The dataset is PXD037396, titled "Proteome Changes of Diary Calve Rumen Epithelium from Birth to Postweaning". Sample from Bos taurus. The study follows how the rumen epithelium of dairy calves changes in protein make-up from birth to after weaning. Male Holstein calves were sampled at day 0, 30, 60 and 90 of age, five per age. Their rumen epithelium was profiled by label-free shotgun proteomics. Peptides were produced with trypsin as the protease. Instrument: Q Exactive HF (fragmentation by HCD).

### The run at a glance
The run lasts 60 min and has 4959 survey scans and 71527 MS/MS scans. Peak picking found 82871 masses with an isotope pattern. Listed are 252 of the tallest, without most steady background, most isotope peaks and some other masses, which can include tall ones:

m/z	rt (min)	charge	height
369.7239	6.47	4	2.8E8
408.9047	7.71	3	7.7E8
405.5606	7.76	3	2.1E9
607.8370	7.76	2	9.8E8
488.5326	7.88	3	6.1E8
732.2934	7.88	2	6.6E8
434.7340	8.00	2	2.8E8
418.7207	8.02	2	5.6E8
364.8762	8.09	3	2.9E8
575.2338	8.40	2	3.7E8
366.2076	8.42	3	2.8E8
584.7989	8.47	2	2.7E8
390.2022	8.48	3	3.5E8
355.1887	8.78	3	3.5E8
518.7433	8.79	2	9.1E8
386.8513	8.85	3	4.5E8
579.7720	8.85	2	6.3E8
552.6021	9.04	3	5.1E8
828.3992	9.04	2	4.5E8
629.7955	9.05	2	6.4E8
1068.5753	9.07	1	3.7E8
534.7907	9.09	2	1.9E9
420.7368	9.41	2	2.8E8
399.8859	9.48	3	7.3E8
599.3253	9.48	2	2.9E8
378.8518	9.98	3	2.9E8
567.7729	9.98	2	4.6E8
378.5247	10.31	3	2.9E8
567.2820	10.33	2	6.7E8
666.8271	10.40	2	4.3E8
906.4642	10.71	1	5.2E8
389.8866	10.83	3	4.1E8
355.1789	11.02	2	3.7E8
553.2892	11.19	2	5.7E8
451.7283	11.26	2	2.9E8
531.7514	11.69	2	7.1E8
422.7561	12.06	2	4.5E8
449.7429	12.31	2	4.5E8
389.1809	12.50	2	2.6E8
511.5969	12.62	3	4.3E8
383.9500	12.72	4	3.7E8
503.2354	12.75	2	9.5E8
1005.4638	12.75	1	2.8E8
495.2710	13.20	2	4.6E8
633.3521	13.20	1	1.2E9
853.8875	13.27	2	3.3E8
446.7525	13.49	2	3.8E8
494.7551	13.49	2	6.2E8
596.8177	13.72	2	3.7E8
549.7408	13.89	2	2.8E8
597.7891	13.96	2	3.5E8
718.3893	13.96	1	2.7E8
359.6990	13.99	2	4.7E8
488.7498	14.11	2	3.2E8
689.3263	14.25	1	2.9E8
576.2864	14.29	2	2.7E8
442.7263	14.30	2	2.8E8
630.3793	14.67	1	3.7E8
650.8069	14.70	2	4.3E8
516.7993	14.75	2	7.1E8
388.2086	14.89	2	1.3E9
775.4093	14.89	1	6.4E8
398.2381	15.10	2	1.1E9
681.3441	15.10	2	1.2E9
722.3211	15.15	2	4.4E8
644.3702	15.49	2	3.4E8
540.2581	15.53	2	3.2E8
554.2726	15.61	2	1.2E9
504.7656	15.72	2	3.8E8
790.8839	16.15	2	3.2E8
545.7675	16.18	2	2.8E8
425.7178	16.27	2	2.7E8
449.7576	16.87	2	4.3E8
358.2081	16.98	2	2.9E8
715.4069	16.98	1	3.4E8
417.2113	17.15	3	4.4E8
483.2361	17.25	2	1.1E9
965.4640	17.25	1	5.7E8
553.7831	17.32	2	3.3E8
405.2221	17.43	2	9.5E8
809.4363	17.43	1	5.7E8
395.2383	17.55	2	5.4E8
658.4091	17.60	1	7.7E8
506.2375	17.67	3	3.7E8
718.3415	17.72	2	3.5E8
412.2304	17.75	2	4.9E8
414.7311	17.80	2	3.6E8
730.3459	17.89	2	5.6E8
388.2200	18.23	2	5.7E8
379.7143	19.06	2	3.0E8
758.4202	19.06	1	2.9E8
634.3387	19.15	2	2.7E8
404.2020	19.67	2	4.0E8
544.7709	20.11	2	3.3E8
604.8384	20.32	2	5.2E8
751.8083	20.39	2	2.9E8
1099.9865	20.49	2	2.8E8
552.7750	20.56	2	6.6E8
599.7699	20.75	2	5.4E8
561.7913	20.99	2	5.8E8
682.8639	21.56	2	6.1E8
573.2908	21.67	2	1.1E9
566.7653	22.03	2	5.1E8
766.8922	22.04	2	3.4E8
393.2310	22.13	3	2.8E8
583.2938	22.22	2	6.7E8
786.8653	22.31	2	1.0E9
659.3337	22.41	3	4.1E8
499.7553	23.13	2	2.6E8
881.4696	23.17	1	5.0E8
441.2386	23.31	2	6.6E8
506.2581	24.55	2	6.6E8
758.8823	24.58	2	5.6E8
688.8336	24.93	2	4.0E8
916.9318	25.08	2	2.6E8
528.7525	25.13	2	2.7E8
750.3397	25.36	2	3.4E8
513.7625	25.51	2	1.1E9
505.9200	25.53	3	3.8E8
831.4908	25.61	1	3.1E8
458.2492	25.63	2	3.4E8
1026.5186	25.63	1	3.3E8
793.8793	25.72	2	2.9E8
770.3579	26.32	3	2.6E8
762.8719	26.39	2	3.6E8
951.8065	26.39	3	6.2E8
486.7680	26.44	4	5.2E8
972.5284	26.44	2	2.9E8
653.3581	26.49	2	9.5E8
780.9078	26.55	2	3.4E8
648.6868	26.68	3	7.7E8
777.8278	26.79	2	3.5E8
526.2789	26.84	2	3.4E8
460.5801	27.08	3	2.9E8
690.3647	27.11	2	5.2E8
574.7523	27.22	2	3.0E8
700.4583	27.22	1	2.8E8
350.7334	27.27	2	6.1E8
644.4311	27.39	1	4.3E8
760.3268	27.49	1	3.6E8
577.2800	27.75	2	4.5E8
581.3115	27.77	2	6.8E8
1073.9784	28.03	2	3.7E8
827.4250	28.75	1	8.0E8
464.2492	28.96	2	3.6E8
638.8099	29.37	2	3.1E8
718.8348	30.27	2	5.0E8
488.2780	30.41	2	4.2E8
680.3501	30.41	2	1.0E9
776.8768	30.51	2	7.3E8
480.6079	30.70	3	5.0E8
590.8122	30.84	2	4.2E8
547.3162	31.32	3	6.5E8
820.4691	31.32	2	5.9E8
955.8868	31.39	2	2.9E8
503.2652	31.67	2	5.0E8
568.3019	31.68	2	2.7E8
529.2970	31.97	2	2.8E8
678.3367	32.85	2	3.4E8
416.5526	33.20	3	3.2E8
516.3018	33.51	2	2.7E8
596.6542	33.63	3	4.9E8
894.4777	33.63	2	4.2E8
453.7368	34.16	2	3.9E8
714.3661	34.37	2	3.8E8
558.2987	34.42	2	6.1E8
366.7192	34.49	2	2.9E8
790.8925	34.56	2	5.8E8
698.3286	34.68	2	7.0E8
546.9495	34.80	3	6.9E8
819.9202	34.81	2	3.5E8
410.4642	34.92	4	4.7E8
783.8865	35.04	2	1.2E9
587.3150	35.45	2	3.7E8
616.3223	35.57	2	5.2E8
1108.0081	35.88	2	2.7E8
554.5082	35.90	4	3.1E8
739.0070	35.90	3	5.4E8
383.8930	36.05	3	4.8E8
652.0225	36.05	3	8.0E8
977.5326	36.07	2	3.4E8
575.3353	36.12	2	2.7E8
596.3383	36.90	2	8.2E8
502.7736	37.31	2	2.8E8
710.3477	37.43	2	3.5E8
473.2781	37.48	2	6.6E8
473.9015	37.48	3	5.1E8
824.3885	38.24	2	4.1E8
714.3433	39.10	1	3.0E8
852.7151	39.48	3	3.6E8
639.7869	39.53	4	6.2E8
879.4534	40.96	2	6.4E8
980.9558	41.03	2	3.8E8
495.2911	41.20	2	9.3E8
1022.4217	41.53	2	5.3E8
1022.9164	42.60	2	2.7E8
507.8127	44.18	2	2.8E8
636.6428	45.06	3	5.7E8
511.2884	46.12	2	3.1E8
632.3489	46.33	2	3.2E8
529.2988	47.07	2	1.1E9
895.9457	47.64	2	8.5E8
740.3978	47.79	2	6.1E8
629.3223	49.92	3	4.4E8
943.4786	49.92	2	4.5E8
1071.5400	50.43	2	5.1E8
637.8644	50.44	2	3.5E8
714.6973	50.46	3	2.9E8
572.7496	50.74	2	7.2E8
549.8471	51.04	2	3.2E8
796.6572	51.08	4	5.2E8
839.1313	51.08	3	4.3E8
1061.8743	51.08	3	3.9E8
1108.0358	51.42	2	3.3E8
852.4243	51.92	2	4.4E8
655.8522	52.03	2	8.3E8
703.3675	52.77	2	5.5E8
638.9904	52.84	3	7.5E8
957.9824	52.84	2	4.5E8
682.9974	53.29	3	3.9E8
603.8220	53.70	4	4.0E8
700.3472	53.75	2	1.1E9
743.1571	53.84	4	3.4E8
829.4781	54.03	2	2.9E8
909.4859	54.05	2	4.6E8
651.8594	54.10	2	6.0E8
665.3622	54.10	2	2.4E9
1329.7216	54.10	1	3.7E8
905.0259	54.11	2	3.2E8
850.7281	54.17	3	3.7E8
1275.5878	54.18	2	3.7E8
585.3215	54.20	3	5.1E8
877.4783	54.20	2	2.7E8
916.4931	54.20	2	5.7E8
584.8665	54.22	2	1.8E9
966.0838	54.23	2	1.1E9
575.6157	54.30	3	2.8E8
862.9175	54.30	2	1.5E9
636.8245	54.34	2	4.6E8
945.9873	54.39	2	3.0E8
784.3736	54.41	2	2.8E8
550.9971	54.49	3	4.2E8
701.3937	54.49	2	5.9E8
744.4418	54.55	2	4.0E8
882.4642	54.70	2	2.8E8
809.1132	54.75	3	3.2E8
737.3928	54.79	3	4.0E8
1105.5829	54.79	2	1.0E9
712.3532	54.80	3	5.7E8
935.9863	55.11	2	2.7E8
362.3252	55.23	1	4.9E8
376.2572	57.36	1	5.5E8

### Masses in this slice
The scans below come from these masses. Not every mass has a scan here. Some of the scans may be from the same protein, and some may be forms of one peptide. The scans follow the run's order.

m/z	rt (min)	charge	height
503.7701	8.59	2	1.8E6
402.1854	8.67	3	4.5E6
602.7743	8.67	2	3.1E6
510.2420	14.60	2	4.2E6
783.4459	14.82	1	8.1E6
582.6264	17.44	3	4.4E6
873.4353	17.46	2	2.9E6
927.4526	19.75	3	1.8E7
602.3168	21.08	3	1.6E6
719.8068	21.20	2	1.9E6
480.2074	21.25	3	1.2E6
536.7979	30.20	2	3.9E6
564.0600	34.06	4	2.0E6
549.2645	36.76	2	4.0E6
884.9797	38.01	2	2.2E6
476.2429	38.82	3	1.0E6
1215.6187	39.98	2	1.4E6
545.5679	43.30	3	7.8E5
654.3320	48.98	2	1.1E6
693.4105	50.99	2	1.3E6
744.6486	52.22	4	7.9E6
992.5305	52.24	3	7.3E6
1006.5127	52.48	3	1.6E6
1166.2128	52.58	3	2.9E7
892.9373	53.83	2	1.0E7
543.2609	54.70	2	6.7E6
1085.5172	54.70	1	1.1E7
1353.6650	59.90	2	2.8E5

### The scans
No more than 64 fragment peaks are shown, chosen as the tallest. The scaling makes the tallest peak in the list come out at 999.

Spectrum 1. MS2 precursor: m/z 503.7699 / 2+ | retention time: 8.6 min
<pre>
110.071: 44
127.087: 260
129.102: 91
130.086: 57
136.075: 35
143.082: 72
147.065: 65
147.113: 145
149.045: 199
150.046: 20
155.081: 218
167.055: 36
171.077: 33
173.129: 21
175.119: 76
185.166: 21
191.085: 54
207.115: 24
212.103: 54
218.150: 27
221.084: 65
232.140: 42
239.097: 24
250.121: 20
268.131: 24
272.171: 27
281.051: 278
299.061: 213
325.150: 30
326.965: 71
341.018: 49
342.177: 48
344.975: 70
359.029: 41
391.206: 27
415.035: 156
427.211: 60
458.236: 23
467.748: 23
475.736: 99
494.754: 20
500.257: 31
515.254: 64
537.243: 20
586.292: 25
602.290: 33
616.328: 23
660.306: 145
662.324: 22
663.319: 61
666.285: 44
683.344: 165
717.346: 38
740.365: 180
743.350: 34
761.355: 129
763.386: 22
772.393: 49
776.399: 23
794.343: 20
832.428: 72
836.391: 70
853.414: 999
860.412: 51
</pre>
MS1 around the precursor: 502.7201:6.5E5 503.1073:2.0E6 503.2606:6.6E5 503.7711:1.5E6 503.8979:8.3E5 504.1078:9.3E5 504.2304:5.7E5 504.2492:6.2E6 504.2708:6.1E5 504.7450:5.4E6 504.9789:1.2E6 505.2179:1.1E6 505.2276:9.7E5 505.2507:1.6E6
First choice: AYRPGDTVK
ID confidence: 90%
Runners-up: none
From: Complement C4 (C4, P01030)
Explained peaks:
- 129.102: y1-H2O
- 130.086: y1-NH3
- 136.075: immonium Y
- 147.113: y1
- 207.115: a2
- 391.206: b3
- 494.754: parent-H2O²⁺
- 616.328: y6
- 660.306: b6
- 743.350: b7-H2O
- 761.355: b7
- 832.428: a8
- 860.412: b8

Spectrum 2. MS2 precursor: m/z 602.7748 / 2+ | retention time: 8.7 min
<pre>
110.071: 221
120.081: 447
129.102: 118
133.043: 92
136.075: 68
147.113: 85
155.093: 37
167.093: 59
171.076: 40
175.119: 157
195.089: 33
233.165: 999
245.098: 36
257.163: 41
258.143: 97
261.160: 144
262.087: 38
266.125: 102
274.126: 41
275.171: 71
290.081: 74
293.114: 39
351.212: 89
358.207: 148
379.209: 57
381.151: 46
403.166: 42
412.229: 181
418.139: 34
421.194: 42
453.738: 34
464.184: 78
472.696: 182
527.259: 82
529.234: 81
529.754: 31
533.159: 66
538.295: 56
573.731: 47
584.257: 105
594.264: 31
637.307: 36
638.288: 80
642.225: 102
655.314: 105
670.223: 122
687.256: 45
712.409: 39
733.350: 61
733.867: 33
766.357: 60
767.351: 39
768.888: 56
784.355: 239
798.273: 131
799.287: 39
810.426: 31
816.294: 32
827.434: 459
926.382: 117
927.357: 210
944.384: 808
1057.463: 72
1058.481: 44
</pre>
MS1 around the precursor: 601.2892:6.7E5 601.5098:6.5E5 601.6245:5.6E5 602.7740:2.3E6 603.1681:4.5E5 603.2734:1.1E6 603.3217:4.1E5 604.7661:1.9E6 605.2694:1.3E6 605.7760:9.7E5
First choice: FIC(cam)EQDHQK
ID confidence: 99%
Runners-up: none
From: Heat shock protein 105 kDa (HSPH1, Q0IIM3)
Explained peaks:
- 110.071: immonium H
- 120.081: immonium F
- 129.102: y1-H2O
- 133.043: immonium C(cam)
- 147.113: y1
- 233.165: a2
- 258.143: y2-NH3
- 261.160: b2
- 266.125: internal-HQ
- 275.171: y2
- 290.081: internal-C(cam)E
- 381.151: internal-QDH
- 403.166: internal-IC(cam)E
- 412.229: y3
- 418.139: internal-C(cam)EQ
- 421.194: b3
- 464.184: y7-NH3²⁺
- 472.696: y7²⁺
- 527.259: y4
- 529.234: y8²⁺
- 594.264: parent-NH3²⁺
- 637.307: y5-H2O
- 638.288: y5-NH3
- 655.314: y5
- 766.357: y6-H2O
- 784.355: y6
- 926.382: y7-H2O
- 927.357: y7-NH3
- 944.384: y7
- 1057.463: y8

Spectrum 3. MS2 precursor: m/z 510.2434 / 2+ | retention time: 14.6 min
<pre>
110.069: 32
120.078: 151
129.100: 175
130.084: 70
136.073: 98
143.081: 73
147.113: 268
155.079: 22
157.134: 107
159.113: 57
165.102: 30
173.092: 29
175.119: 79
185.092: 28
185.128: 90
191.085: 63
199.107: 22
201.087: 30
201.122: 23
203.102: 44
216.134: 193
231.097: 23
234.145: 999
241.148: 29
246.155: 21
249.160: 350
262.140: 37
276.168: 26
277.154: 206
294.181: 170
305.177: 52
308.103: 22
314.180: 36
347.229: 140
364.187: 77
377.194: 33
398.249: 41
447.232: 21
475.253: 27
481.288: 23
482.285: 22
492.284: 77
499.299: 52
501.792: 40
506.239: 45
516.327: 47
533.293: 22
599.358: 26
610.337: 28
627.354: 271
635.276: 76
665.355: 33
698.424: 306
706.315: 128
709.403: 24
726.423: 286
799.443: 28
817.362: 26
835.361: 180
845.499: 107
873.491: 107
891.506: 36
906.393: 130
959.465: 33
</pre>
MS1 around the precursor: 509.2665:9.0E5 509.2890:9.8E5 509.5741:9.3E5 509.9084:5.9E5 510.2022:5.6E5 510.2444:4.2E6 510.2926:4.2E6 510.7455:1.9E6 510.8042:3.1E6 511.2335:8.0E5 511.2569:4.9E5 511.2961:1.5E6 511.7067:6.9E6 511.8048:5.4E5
First choice: LAEAEEMAR
ID confidence: 90%
Runners-up: none
From: Cell cycle and apoptosis regulator 2 (CCAR2, E1B9H3)
Explained peaks:
- 157.134: a2
- 175.119: y1
- 185.128: b2
- 246.155: y2
- 377.194: y3
- 506.239: y4
- 635.276: y5
- 706.315: y6
- 817.362: y7-H2O
- 835.361: y7
- 906.393: y8
Likely also present: RLQTQVFK [z=2] - y1 147.113, y2 294.181, b3 398.249, b4 499.299, b5 627.354, b6 726.423, b7 873.491

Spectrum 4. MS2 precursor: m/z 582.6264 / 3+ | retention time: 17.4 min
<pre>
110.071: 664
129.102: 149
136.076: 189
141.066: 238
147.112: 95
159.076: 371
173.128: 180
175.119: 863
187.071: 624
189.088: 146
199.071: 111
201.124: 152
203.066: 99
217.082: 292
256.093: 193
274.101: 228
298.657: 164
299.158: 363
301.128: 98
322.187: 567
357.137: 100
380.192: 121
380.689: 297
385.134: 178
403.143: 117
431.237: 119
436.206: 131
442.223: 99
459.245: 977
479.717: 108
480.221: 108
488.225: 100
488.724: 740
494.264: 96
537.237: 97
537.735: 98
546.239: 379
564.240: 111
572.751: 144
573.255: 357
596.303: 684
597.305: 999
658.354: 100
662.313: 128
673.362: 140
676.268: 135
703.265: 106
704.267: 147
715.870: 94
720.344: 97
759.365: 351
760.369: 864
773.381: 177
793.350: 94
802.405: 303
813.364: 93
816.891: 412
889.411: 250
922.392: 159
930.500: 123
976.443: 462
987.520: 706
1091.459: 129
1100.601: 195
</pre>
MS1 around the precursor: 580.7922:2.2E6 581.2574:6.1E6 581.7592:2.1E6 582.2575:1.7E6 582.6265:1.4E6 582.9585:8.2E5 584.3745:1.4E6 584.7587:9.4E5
First choice: LSDDNTIGKEEIQQR
ID confidence: 99%
Runners-up: none
From: Spectrin alpha chain, non-erythrocytic 1 (SPTAN1, A0A3Q1N827)
Explained peaks:
- 173.128: a2
- 175.119: y1
- 201.124: b2
- 431.237: y3
- 494.264: y8²⁺
- 658.354: y11²⁺
- 673.362: y5
- 715.870: y12²⁺
- 773.381: y13²⁺
- 802.405: y6
- 816.891: y14²⁺
- 930.500: y7
- 987.520: y8
- 1100.601: y9

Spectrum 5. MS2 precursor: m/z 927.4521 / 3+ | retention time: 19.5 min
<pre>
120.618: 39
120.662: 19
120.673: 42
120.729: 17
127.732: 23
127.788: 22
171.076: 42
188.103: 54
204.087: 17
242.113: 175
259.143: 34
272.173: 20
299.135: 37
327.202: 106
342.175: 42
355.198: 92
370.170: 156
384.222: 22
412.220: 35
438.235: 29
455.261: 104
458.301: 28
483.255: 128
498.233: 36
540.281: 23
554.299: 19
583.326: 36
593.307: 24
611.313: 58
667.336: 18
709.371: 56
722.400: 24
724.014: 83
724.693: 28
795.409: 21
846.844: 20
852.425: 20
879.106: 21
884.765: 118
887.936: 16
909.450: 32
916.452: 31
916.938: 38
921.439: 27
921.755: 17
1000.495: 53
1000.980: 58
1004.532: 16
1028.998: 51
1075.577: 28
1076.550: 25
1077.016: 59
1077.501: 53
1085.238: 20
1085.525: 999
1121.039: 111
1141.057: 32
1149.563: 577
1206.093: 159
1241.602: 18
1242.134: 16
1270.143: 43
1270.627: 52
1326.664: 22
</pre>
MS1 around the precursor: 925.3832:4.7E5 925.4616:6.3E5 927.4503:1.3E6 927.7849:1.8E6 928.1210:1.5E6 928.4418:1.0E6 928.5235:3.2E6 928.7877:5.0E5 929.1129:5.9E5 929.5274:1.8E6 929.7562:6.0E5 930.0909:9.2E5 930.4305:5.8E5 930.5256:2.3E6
First choice: GAP(ox)GAIGAP(ox)GPAGANGDRGEAGPAGPAGPAGPR
ID confidence: 85%
Runners-up: none
From: Collagen alpha-2(I) chain (COL1A2, P02465)
Explained peaks:
- 171.076: internal-P(ox)G
- 242.113: b3
- 272.173: y2
- 299.135: b4
- 342.175: a5
- 355.198: internal-P(ox)GAI
- 370.170: b5
- 412.220: internal-P(ox)GAIG
- 455.261: a6
- 483.255: b6
- 540.281: b7
- 554.299: y6
- 583.326: a8
- 593.307: b8-H2O
- 611.313: b8
- 709.371: y16²⁺
- 722.400: y8
- 852.425: y19²⁺
- 884.765: y31³⁺
- 887.936: y20²⁺
- 916.452: y21²⁺
- 921.439: parent-H2O³⁺
- 1000.495: y23²⁺
- 1004.532: y12
- 1028.998: y24²⁺
- 1075.577: y13
- 1077.016: y25-NH3²⁺
- 1085.525: y25²⁺
- 1121.039: y26²⁺
- 1141.057: y27-NH3²⁺
- 1149.563: y27²⁺
- 1206.093: y28²⁺
- 1241.602: y29²⁺
- 1270.143: y30²⁺
- 1326.664: y31²⁺

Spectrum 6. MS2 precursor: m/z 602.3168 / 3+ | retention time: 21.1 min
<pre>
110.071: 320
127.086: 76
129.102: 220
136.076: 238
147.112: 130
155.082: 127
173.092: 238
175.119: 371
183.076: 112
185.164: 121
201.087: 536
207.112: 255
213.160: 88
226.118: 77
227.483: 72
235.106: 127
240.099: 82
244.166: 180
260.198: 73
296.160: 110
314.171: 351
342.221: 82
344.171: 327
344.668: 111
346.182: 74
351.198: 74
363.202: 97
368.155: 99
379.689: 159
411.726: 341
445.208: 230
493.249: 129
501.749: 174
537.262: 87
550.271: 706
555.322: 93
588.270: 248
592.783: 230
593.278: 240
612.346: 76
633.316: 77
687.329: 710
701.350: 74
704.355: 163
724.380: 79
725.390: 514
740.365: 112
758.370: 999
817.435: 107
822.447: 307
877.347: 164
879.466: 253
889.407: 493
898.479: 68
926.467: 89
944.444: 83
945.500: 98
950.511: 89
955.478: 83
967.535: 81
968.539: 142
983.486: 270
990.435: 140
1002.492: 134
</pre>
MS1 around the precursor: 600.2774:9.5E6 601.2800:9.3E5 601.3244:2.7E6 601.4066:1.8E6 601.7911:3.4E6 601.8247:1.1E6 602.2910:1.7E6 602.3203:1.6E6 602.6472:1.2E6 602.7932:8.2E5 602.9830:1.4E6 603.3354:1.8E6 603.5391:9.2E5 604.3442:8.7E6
First choice: RGSTGEIGPAGPP(ox)GPP(ox)GLR
ID confidence: 70%
Runners-up: none
From: Collagen alpha-2(I) chain (COL1A2, P02465), if the peptide is right
Explained peaks:
- 175.119: y1
- 226.118: internal-GPA
- 363.202: y7²⁺
- 379.689: b8²⁺
- 411.726: y8²⁺
- 555.322: y5
- 588.270: b6
- 612.346: y6
- 701.350: b7
- 725.390: y7
- 740.365: b8-H2O
- 758.370: b8
- 822.447: y8
- 879.466: y9
- 926.467: b10
- 950.511: y10
- 983.486: b11

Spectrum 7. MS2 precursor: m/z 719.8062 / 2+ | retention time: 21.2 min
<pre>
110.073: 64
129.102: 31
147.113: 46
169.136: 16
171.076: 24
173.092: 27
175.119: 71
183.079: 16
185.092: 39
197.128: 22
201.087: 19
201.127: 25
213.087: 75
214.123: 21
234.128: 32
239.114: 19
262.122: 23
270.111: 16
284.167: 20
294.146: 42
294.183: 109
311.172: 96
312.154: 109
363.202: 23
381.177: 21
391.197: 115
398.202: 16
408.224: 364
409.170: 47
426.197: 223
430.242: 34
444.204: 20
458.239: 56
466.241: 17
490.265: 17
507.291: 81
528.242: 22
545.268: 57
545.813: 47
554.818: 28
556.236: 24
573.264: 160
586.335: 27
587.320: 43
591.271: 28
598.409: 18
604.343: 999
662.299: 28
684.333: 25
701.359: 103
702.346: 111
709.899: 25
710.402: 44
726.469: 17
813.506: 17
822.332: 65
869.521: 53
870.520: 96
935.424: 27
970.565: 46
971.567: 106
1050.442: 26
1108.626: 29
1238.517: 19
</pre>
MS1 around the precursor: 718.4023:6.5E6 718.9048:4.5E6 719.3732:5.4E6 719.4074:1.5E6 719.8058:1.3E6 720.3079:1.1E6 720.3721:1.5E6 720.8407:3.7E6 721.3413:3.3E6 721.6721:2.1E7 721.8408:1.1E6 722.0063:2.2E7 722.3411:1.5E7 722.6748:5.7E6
First choice: EASTDIC(cam)AFC(cam)HK
ID confidence: 90%
Runners-up: none
From: Filamin-binding LIM protein 1 (FBLIM1, Q1JQB5)
Explained peaks:
- 110.073: immonium H
- 129.102: y1-H2O
- 147.113: y1
- 173.092: a2
- 183.079: b2-H2O
- 201.087: b2
- 270.111: b3-H2O
- 284.167: y2
- 444.204: y3
- 591.271: y4
- 662.299: y5
- 822.332: y6
- 935.424: y7
- 1050.442: y8
- 1238.517: y10

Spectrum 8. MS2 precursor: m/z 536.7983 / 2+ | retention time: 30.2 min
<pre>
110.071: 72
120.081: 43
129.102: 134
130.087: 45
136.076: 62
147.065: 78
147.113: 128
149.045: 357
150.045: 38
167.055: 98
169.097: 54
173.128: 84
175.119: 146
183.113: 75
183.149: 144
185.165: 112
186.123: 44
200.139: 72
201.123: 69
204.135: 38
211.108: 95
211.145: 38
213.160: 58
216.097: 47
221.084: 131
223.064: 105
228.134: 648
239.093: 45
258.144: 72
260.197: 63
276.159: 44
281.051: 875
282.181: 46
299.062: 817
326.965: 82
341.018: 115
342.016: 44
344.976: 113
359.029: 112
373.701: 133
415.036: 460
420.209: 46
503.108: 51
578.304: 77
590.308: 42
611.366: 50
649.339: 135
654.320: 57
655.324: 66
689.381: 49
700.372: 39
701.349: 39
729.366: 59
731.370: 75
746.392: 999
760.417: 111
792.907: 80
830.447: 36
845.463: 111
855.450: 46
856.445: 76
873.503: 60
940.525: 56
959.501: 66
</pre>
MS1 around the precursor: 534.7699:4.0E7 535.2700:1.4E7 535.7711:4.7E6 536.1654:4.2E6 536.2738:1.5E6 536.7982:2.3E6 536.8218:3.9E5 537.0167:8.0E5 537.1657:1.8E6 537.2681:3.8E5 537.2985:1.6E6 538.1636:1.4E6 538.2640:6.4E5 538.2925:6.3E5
First choice: INVPAFQQR
ID confidence: 99%
Runners-up: none
From: Ubiquitin-like protein ISG15 (ISG15, O02741)
Explained peaks:
- 120.081: immonium F
- 175.119: y1
- 200.139: a2
- 211.108: b2-NH3
- 228.134: b2
- 373.701: y6²⁺
- 578.304: y4
- 649.339: y5
- 729.366: y6-NH3
- 746.392: y6
- 845.463: y7
- 959.501: y8

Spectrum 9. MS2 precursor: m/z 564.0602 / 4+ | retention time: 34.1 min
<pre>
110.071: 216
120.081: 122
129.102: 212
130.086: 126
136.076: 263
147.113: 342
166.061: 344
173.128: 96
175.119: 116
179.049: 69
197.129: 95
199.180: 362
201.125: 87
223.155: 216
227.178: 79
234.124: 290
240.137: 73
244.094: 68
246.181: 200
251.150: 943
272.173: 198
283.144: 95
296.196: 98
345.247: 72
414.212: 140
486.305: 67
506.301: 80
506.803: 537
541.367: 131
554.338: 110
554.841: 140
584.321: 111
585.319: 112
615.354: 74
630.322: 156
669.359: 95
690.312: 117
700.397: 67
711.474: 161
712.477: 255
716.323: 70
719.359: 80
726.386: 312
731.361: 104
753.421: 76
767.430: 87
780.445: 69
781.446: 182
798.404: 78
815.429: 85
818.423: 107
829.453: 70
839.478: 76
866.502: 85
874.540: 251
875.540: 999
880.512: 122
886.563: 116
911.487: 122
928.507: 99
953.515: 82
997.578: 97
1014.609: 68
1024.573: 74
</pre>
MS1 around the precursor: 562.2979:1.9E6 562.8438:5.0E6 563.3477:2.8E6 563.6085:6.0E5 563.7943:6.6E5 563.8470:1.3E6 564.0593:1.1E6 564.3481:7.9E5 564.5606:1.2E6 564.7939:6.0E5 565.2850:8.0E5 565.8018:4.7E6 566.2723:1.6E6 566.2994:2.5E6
First choice: IINEVKPTEIYNLGAQSHVK
ID confidence: 90%
Runners-up: none
From: GDP-mannose 4,6 dehydratase (GMDS, A0AAA9TUZ6)
Explained peaks:
- 110.071: immonium H
- 129.102: y1-H2O
- 130.086: y1-NH3
- 136.076: immonium Y
- 147.113: y1
- 199.180: a2
- 227.178: b2
- 246.181: y2
- 669.359: y6
- 726.386: y7
- 839.478: y8
- 953.515: y9
- 1024.573: b9
Likely also present: LHYGLPVVVK [z=2] - b2 251.150, y3 345.247, b3 414.212, y5 541.367, b5 584.321, y7 711.474, b7 780.445, y8 874.540

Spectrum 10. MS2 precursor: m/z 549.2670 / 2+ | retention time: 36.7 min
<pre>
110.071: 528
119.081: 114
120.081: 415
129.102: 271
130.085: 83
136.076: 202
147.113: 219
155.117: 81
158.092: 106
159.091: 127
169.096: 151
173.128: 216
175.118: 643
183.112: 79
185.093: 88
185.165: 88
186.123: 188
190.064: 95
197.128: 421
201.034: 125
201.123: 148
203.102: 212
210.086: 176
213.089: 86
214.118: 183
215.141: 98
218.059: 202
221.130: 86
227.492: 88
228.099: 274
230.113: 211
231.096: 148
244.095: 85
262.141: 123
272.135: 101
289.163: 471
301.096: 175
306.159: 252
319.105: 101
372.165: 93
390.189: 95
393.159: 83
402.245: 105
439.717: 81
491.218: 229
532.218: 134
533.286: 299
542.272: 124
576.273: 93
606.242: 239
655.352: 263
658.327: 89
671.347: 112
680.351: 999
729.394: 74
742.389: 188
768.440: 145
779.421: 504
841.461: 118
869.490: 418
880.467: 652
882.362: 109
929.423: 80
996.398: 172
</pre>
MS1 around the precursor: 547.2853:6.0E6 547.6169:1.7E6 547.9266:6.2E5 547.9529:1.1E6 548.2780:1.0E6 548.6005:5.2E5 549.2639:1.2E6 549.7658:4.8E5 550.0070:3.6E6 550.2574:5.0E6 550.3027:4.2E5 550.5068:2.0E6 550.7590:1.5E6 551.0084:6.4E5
First choice: GC(cam)TVFMNLR
ID confidence: 98%
Runners-up: none
From: Ubiquitin-like protein ISG15 (ISG15, O02741)
Explained peaks:
- 120.081: immonium F
- 158.092: y1-NH3
- 175.118: y1
- 190.064: a2
- 218.059: b2
- 301.096: b3-H2O
- 319.105: b3
- 393.159: internal-FMN
- 402.245: y3
- 533.286: y4
- 680.351: y5
- 779.421: y6
- 880.467: y7
Likely also present: TQTILFYGR [z=2] - b2 230.113, y4 542.272, y5 655.352, y6 768.440, y7 869.490

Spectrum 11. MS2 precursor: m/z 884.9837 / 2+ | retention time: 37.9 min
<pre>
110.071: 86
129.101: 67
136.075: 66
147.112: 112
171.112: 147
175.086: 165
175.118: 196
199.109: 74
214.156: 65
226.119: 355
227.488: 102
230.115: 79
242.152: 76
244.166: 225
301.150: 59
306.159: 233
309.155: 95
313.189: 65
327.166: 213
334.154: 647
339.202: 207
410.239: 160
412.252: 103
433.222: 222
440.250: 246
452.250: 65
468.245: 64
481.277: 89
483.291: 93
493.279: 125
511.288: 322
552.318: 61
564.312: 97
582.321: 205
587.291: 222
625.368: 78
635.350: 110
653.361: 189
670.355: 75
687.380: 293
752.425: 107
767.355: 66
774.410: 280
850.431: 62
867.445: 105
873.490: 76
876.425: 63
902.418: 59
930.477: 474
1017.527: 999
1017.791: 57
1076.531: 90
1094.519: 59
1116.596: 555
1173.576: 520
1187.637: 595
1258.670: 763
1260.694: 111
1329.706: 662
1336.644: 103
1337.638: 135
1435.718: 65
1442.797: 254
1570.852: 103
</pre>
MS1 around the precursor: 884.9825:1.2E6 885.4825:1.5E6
First choice: TPQLAAAVSGVSPGASSLR
ID confidence: 99%
Runners-up: none
From: Plakophilin-3 (PKP3, A0A452DJL3)
Explained peaks:
- 171.112: a2
- 175.118: y1
- 199.109: b2
- 214.156: internal-QL-CO
- 226.119: internal-PQ
- 242.152: internal-QL
- 309.155: b3-H2O
- 313.189: internal-QLA
- 327.166: b3
- 339.202: internal-PQL
- 410.239: internal-PQLA
- 412.252: a4
- 440.250: b4
- 481.277: internal-PQLAA
- 483.291: a5
- 493.279: b5-H2O
- 511.288: b5
- 564.312: b6-H2O
- 582.321: b6
- 625.368: a7
- 635.350: b7-H2O
- 653.361: b7
- 670.355: y7-NH3
- 687.380: y7
- 752.425: b8
- 774.410: y8
- 873.490: y9
- 1017.527: y11
- 1116.596: y12
- 1187.637: y13
- 1258.670: y14
- 1329.706: y15
- 1442.797: y16
- 1570.852: y17

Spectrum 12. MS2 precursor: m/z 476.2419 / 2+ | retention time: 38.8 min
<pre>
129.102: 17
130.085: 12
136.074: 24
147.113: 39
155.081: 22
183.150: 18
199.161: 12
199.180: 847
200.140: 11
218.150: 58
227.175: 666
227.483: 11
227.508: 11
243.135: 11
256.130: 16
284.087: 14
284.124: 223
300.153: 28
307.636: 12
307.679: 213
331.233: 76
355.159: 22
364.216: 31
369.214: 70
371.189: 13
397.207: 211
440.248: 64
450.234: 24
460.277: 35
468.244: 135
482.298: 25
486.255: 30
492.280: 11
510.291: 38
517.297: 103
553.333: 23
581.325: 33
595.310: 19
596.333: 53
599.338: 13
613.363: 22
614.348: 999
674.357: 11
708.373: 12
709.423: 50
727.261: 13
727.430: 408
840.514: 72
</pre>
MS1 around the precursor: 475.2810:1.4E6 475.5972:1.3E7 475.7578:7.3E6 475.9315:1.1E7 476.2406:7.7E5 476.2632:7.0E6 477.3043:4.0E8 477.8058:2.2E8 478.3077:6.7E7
First choice: unknown

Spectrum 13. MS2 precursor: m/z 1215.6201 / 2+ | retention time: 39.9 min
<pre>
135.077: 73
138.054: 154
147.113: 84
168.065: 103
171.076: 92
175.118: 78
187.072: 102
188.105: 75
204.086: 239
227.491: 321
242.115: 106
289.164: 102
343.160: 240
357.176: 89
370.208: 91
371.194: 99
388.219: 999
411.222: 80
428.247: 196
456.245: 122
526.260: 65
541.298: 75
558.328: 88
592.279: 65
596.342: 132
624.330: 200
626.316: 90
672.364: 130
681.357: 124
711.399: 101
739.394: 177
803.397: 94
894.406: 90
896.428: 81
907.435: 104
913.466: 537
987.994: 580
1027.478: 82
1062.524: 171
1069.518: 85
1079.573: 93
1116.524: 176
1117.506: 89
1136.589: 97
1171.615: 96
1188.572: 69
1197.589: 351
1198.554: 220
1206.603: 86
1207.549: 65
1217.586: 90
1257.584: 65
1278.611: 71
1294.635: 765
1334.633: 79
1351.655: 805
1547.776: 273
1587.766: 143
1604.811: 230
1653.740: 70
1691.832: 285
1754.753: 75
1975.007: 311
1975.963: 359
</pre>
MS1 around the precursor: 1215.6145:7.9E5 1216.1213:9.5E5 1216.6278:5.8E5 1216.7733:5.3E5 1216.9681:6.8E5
First choice: GEVGLP(ox)GLSGPVGPP(ox)GNP(ox)GANGLP(ox)GAK
ID confidence: 75%
Runners-up: none
From: Collagen alpha-2(I) chain (COL1A2, P02465), if the peptide is right
Explained peaks:
- 147.113: y1
- 171.076: internal-P(ox)G
- 187.072: b2
- 242.115: internal-SGP
- 343.160: b4
- 370.208: y4-H2O
- 371.194: y4-NH3
- 388.219: y4
- 428.247: a5
- 456.245: b5
- 526.260: internal-P(ox)GANGL
- 541.298: y6-NH3
- 558.328: y6
- 626.316: b7
- 672.364: y7
- 711.399: a8
- 739.394: b8
- 913.466: y10
- 987.994: y22²⁺
- 1079.573: b12
- 1136.589: b13
- 1197.589: y13
- 1206.603: parent-H2O²⁺
- 1294.635: y14
- 1334.633: y15-NH3
- 1351.655: y15
- 1547.776: y17
- 1587.766: y18-NH3
- 1604.811: y18
- 1691.832: y19
- 1975.007: y22

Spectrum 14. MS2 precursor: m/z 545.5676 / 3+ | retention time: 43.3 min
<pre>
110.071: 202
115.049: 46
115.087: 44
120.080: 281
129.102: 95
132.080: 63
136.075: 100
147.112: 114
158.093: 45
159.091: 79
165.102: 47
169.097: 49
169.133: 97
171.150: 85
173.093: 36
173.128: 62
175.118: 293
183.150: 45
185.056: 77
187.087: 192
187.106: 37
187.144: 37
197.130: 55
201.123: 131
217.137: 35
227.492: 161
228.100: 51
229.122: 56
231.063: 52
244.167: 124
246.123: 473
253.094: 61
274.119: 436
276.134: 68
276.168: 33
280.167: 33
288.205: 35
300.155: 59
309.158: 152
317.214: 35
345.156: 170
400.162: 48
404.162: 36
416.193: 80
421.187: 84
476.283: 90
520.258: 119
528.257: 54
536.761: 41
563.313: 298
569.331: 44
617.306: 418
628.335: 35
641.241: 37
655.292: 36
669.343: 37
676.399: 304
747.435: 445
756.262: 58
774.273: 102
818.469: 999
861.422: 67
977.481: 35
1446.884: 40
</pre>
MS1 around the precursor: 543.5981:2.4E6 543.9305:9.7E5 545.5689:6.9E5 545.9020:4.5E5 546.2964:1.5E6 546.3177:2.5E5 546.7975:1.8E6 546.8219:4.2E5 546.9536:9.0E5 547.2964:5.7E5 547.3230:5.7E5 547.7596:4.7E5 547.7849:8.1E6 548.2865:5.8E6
First choice: DDGSFHDPFPVMDR
ID confidence: 90%
Runners-up: none
From: a variant or close relative of Complement C4 (C4, P01030)
Explained peaks:
- 110.071: immonium H
- 120.080: immonium F
- 158.093: y1-NH3
- 175.118: y1
- 231.063: b2
- 300.155: y5-H2O²⁺
- 309.158: y5²⁺
- 400.162: internal-FHD
- 404.162: y3-NH3
- 421.187: y3
- 520.258: y4
- 617.306: y5
- 641.241: b6-H2O
- 756.262: b7-H2O
- 774.273: b7
- 861.422: y7
Likely also present: SWAALSSLTR [z=2] - b2 274.119, y2 276.168, b3 345.156, b4 416.193, y4 476.283, y5 563.313, y6 676.399, y7 747.435, y8 818.469

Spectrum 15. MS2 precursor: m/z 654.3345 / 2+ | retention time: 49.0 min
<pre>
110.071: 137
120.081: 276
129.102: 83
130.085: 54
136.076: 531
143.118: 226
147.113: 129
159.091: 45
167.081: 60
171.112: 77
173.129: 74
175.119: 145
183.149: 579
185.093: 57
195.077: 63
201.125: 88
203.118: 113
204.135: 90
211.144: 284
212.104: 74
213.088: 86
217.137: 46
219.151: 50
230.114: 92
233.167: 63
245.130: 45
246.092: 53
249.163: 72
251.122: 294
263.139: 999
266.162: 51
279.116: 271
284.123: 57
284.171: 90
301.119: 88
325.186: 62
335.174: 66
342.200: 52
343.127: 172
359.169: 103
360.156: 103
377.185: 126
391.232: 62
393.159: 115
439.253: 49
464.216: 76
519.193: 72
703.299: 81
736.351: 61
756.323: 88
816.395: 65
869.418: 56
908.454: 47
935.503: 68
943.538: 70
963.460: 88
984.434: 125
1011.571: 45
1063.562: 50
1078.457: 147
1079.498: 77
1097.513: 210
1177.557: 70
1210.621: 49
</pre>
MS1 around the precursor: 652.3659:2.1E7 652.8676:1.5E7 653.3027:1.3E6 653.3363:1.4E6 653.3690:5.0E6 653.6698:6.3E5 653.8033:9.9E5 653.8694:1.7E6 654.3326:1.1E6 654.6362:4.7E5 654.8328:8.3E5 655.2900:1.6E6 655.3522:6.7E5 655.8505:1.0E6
First choice: PIIDLYEEMGK
ID confidence: 99%
Runners-up: none
From: UMP-CMP kinase (CMPK1, Q2KIW9)
Explained peaks:
- 129.102: y1-H2O
- 130.085: y1-NH3
- 136.076: immonium Y
- 147.113: y1
- 183.149: a2
- 204.135: y2
- 211.144: b2
- 335.174: y3
- 342.200: internal-IID
- 439.253: b4
- 464.216: y4
- 756.323: y6
- 869.418: y7
- 984.434: y8
- 1079.498: y9-H2O
- 1097.513: y9

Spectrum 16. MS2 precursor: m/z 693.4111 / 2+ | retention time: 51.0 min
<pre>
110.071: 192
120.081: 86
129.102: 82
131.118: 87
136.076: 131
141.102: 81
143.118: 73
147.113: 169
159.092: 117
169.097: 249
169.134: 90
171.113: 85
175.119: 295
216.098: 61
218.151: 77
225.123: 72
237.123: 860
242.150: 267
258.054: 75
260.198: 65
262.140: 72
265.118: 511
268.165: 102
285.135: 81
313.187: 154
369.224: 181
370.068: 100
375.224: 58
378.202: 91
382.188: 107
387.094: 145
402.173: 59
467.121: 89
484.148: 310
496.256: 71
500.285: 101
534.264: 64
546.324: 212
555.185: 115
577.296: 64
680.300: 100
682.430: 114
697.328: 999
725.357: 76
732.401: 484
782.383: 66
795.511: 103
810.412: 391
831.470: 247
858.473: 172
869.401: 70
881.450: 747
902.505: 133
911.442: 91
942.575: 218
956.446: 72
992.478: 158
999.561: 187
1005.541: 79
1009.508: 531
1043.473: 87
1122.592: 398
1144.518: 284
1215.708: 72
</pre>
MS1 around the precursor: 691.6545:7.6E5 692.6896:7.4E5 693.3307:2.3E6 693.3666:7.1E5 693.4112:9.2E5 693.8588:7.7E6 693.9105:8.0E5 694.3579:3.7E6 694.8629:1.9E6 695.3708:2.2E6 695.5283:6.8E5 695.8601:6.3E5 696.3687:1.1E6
First choice: VASSVFITLVPPR
ID confidence: 90%
Runners-up: none
From: Filamin-binding LIM protein 1 (FBLIM1, Q1JQB5)
Explained peaks:
- 120.081: immonium F
- 143.118: a2
- 171.113: b2
- 175.119: y1
- 369.224: y3
- 682.430: y6
- 795.511: y7
- 942.575: y8
- 1215.708: y11

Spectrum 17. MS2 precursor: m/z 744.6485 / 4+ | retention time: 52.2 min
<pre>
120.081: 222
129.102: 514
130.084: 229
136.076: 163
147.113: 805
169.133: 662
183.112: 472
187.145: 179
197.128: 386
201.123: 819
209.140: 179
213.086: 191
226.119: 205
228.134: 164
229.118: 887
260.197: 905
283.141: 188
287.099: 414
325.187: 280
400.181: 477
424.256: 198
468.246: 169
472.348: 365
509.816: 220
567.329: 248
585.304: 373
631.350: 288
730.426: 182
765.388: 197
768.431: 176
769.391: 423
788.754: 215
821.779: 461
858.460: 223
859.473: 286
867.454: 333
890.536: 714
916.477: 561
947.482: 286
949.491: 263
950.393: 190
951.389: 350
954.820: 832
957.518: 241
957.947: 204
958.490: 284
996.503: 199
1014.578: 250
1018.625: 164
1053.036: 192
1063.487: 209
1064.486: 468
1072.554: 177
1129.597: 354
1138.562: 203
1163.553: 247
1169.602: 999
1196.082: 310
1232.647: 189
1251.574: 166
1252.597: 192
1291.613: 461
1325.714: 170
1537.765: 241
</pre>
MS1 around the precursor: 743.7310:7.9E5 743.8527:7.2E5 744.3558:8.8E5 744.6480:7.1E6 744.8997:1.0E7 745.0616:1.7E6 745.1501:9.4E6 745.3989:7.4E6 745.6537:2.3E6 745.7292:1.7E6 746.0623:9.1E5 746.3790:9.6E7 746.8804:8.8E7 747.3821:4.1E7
First choice: IDGNLVIRPYTPVSSDDDKGFVDLVIK
ID confidence: 99%
Runners-up: none
From: NADH-cytochrome b5 reductase 3 (CYB5R3, P07514)
Explained peaks:
- 120.081: immonium F
- 129.102: y1-H2O
- 130.084: y1-NH3
- 136.076: immonium Y
- 147.113: y1
- 169.133: internal-PV-CO
- 197.128: internal-PV
- 201.123: a2
- 228.134: internal-NL
- 229.118: b2
- 260.197: y2
- 287.099: internal-DGN
- 400.181: b4
- 472.348: y4
- 509.816: y9²⁺
- 567.329: y10²⁺
- 769.391: y14²⁺
- 788.754: y21³⁺
- 821.779: y22³⁺
- 858.460: y16-H2O²⁺
- 859.473: y23³⁺
- 867.454: y16²⁺
- 890.536: y8
- 916.477: y25³⁺
- 954.820: y26³⁺
- 1018.625: y9
- 1252.597: b23²⁺
- 1537.765: y14

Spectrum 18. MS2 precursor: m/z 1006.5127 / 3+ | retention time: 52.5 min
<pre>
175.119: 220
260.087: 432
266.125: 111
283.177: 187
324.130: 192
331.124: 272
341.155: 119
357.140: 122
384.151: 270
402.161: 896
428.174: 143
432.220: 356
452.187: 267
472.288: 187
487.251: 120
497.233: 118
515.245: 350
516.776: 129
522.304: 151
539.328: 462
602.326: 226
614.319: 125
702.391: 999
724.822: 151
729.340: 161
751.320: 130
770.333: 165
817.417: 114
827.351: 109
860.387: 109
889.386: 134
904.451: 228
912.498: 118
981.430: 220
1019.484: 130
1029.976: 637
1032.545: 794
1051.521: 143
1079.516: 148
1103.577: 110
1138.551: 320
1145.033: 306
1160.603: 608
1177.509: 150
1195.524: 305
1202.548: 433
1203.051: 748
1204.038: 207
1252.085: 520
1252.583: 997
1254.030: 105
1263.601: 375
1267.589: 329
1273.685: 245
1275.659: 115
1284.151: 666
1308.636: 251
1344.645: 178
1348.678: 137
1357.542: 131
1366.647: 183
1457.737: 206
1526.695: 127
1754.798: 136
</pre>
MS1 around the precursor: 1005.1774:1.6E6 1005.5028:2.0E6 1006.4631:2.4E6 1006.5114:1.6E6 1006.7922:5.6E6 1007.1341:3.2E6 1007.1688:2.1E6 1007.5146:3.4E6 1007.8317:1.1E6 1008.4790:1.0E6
First choice: GPSGEP(ox)GTAGPP(ox)GTPGPQGLLGAP(ox)GFLGLP(ox)GSR
ID confidence: 35%
Runners-up: none
From: Collagen alpha-2(I) chain (COL1A2, P02465), if the peptide is right
Explained peaks:
- 175.119: y1
- 428.174: b5
- 432.220: y4
- 516.776: y10²⁺
- 602.326: y6
- 770.333: b9
- 827.351: b10
- 1032.545: y10
- 1103.577: y11
- 1160.603: y12
- 1177.509: b14-H2O
- 1195.524: b14
- 1273.685: y13

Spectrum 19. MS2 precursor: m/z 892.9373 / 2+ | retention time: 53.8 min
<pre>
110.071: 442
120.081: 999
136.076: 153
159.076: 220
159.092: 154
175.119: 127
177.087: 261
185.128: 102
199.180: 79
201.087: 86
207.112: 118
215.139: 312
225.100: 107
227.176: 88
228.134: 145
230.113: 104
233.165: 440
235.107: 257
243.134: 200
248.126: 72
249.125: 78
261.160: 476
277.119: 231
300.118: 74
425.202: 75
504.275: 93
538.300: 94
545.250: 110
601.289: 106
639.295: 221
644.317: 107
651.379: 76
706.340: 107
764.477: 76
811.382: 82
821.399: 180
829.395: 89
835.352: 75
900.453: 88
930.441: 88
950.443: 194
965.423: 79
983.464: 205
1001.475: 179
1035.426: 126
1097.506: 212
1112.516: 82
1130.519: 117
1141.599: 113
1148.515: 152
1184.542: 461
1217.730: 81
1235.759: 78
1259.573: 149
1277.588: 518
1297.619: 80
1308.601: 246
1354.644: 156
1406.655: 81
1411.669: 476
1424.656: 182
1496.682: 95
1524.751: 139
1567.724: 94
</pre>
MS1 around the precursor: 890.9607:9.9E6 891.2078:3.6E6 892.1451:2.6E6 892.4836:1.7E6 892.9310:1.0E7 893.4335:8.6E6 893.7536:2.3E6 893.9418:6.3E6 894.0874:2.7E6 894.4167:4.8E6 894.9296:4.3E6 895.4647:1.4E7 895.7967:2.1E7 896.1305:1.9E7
First choice: ELAEEKETAFEFLASA
ID confidence: 98%
Runners-up: none
From: Malate dehydrogenase, cytoplasmic (MDH1, Q3T145)
Explained peaks:
- 120.081: immonium F
- 159.076: y2-H2O
- 177.087: y2
- 215.139: a2
- 230.113: y3-H2O
- 243.134: b2
- 248.126: y3
- 425.202: b4-H2O
- 639.295: b11²⁺
- 811.382: b7-H2O
- 829.395: b7
- 930.441: b8
- 983.464: b9-H2O
- 1001.475: b9
- 1259.573: b11-H2O
- 1277.588: b11
- 1406.655: b12-H2O
- 1424.656: b12
Likely also present: LFIGGLSFETTDESLR [z=2] - y1 175.119, b2 261.160, y4 504.275, y7 821.399, y8 950.443, y9 1097.506, y10 1184.542, y11 1297.619, y12 1354.644, y13 1411.669, y14 1524.751

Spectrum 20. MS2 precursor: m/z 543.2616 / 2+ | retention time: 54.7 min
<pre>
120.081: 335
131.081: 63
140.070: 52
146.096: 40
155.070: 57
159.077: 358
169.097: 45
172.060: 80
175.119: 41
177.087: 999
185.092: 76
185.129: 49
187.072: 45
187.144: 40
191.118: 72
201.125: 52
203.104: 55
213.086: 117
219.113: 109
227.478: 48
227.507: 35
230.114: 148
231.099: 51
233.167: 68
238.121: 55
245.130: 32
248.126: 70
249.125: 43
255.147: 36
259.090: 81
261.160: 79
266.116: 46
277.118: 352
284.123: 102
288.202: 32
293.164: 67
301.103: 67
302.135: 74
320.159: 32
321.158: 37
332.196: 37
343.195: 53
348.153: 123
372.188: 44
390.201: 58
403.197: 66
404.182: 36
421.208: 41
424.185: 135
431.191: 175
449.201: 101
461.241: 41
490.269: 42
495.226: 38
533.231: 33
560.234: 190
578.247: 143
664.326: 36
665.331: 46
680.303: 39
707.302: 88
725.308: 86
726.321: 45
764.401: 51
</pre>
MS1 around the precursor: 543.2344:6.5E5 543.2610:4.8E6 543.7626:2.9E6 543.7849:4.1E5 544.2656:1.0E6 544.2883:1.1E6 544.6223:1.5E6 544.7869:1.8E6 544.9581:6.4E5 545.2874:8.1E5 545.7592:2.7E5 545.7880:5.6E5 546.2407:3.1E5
Compared with scan 19, the neutral mass is about 699.35 Da lighter. The peaks in common include that scan's y2 and y3. Shifted by that mass: scan 19's b11 to 578.247 (b5 here), b12 to 725.308 (b6 here).
First choice: ETAFEFLASA
ID confidence: 99%
Runners-up: none
From: Malate dehydrogenase, cytoplasmic (MDH1, Q3T145)
Explained peaks:
- 120.081: immonium F
- 159.077: y2-H2O
- 177.087: y2
- 185.129: internal-LA
- 191.118: internal-AF-CO
- 203.104: a2
- 213.086: b2-H2O
- 219.113: internal-AF
- 230.114: y3-H2O
- 231.099: b2
- 233.167: internal-FL-CO
- 248.126: y3
- 249.125: internal-FE-CO
- 261.160: internal-FL
- 277.118: internal-FE
- 284.123: b3-H2O
- 302.135: b3
- 320.159: internal-TAF
- 332.196: internal-FLA
- 343.195: y4-H2O
- 348.153: internal-AFE
- 390.201: internal-EFL
- 421.208: a4
- 424.185: internal-FEF
- 431.191: b4-H2O
- 449.201: b4
- 461.241: internal-EFLA
- 490.269: y5-H2O
- 495.226: internal-AFEF
- 560.234: b5-H2O
- 578.247: b5
- 707.302: b6-H2O
- 725.308: b6

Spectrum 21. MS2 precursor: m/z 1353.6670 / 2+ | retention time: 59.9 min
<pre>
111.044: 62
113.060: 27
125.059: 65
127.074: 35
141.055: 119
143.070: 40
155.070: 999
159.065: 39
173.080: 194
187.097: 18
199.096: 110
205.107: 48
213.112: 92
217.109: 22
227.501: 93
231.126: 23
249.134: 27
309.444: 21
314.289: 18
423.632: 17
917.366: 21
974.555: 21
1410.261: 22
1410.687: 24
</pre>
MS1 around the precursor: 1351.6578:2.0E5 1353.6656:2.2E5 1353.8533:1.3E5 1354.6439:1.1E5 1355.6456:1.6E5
First choice: no peptide assigned

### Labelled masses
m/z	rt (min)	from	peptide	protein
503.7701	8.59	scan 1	AYRPGDTVK	C4
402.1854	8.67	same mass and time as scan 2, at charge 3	FIC(cam)EQDHQK	HSPH1
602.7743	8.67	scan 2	FIC(cam)EQDHQK	HSPH1
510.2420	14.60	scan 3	LAEAEEMAR	CCAR2
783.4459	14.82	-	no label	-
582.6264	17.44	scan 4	LSDDNTIGKEEIQQR	SPTAN1
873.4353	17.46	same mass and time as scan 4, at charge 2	LSDDNTIGKEEIQQR	SPTAN1
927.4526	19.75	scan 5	GAP(ox)GAIGAP(ox)GPAGANGDRGEAGPAGPAGPAGPR	COL1A2
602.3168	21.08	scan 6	RGSTGEIGPAGPP(ox)GPP(ox)GLR (uncertain)	COL1A2, if the peptide is right
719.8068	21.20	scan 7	EASTDIC(cam)AFC(cam)HK	FBLIM1
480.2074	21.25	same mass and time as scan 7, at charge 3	EASTDIC(cam)AFC(cam)HK	FBLIM1
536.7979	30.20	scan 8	INVPAFQQR	ISG15
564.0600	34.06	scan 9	IINEVKPTEIYNLGAQSHVK	GMDS
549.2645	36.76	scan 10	GC(cam)TVFMNLR	ISG15
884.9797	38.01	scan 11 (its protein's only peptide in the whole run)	TPQLAAAVSGVSPGASSLR	PKP3 (rests on one peptide)
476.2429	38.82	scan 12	no label	-
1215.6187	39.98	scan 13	GEVGLP(ox)GLSGPVGPP(ox)GNP(ox)GANGLP(ox)GAK (uncertain)	COL1A2, if the peptide is right
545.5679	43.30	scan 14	DDGSFHDPFPVMDR	a variant or close relative of C4
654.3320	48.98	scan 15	PIIDLYEEMGK	CMPK1
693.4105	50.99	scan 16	VASSVFITLVPPR	FBLIM1
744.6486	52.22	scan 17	IDGNLVIRPYTPVSSDDDKGFVDLVIK	CYB5R3
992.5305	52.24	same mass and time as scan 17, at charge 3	IDGNLVIRPYTPVSSDDDKGFVDLVIK	CYB5R3
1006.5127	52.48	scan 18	GPSGEP(ox)GTAGPP(ox)GTPGPQGLLGAP(ox)GFLGLP(ox)GSR (only a guess)	COL1A2, if the peptide is right
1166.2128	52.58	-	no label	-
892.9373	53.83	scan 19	ELAEEKETAFEFLASA	MDH1
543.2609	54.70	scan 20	ETAFEFLASA	MDH1
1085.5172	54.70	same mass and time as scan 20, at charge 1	ETAFEFLASA	MDH1
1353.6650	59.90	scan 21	no label	-

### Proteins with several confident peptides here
- Scans 1 and 14: 2 peptides of Complement C4 (C4, P01030) or of its close relatives.
- Scans 7 and 16: 2 peptides of Filamin-binding LIM protein 1 (FBLIM1, Q1JQB5). These scans cover residues 9-21 and 182-193 of its 378 residues.
- Scans 8 and 10: 2 peptides of Ubiquitin-like protein ISG15 (ISG15, O02741). These scans cover residues 36-44 and 142-150 of its 154 residues.
- Scans 19 and 20: 2 peptides of Malate dehydrogenase, cytoplasmic (MDH1, Q3T145). These scans cover residues 319-334 of its 334 residues.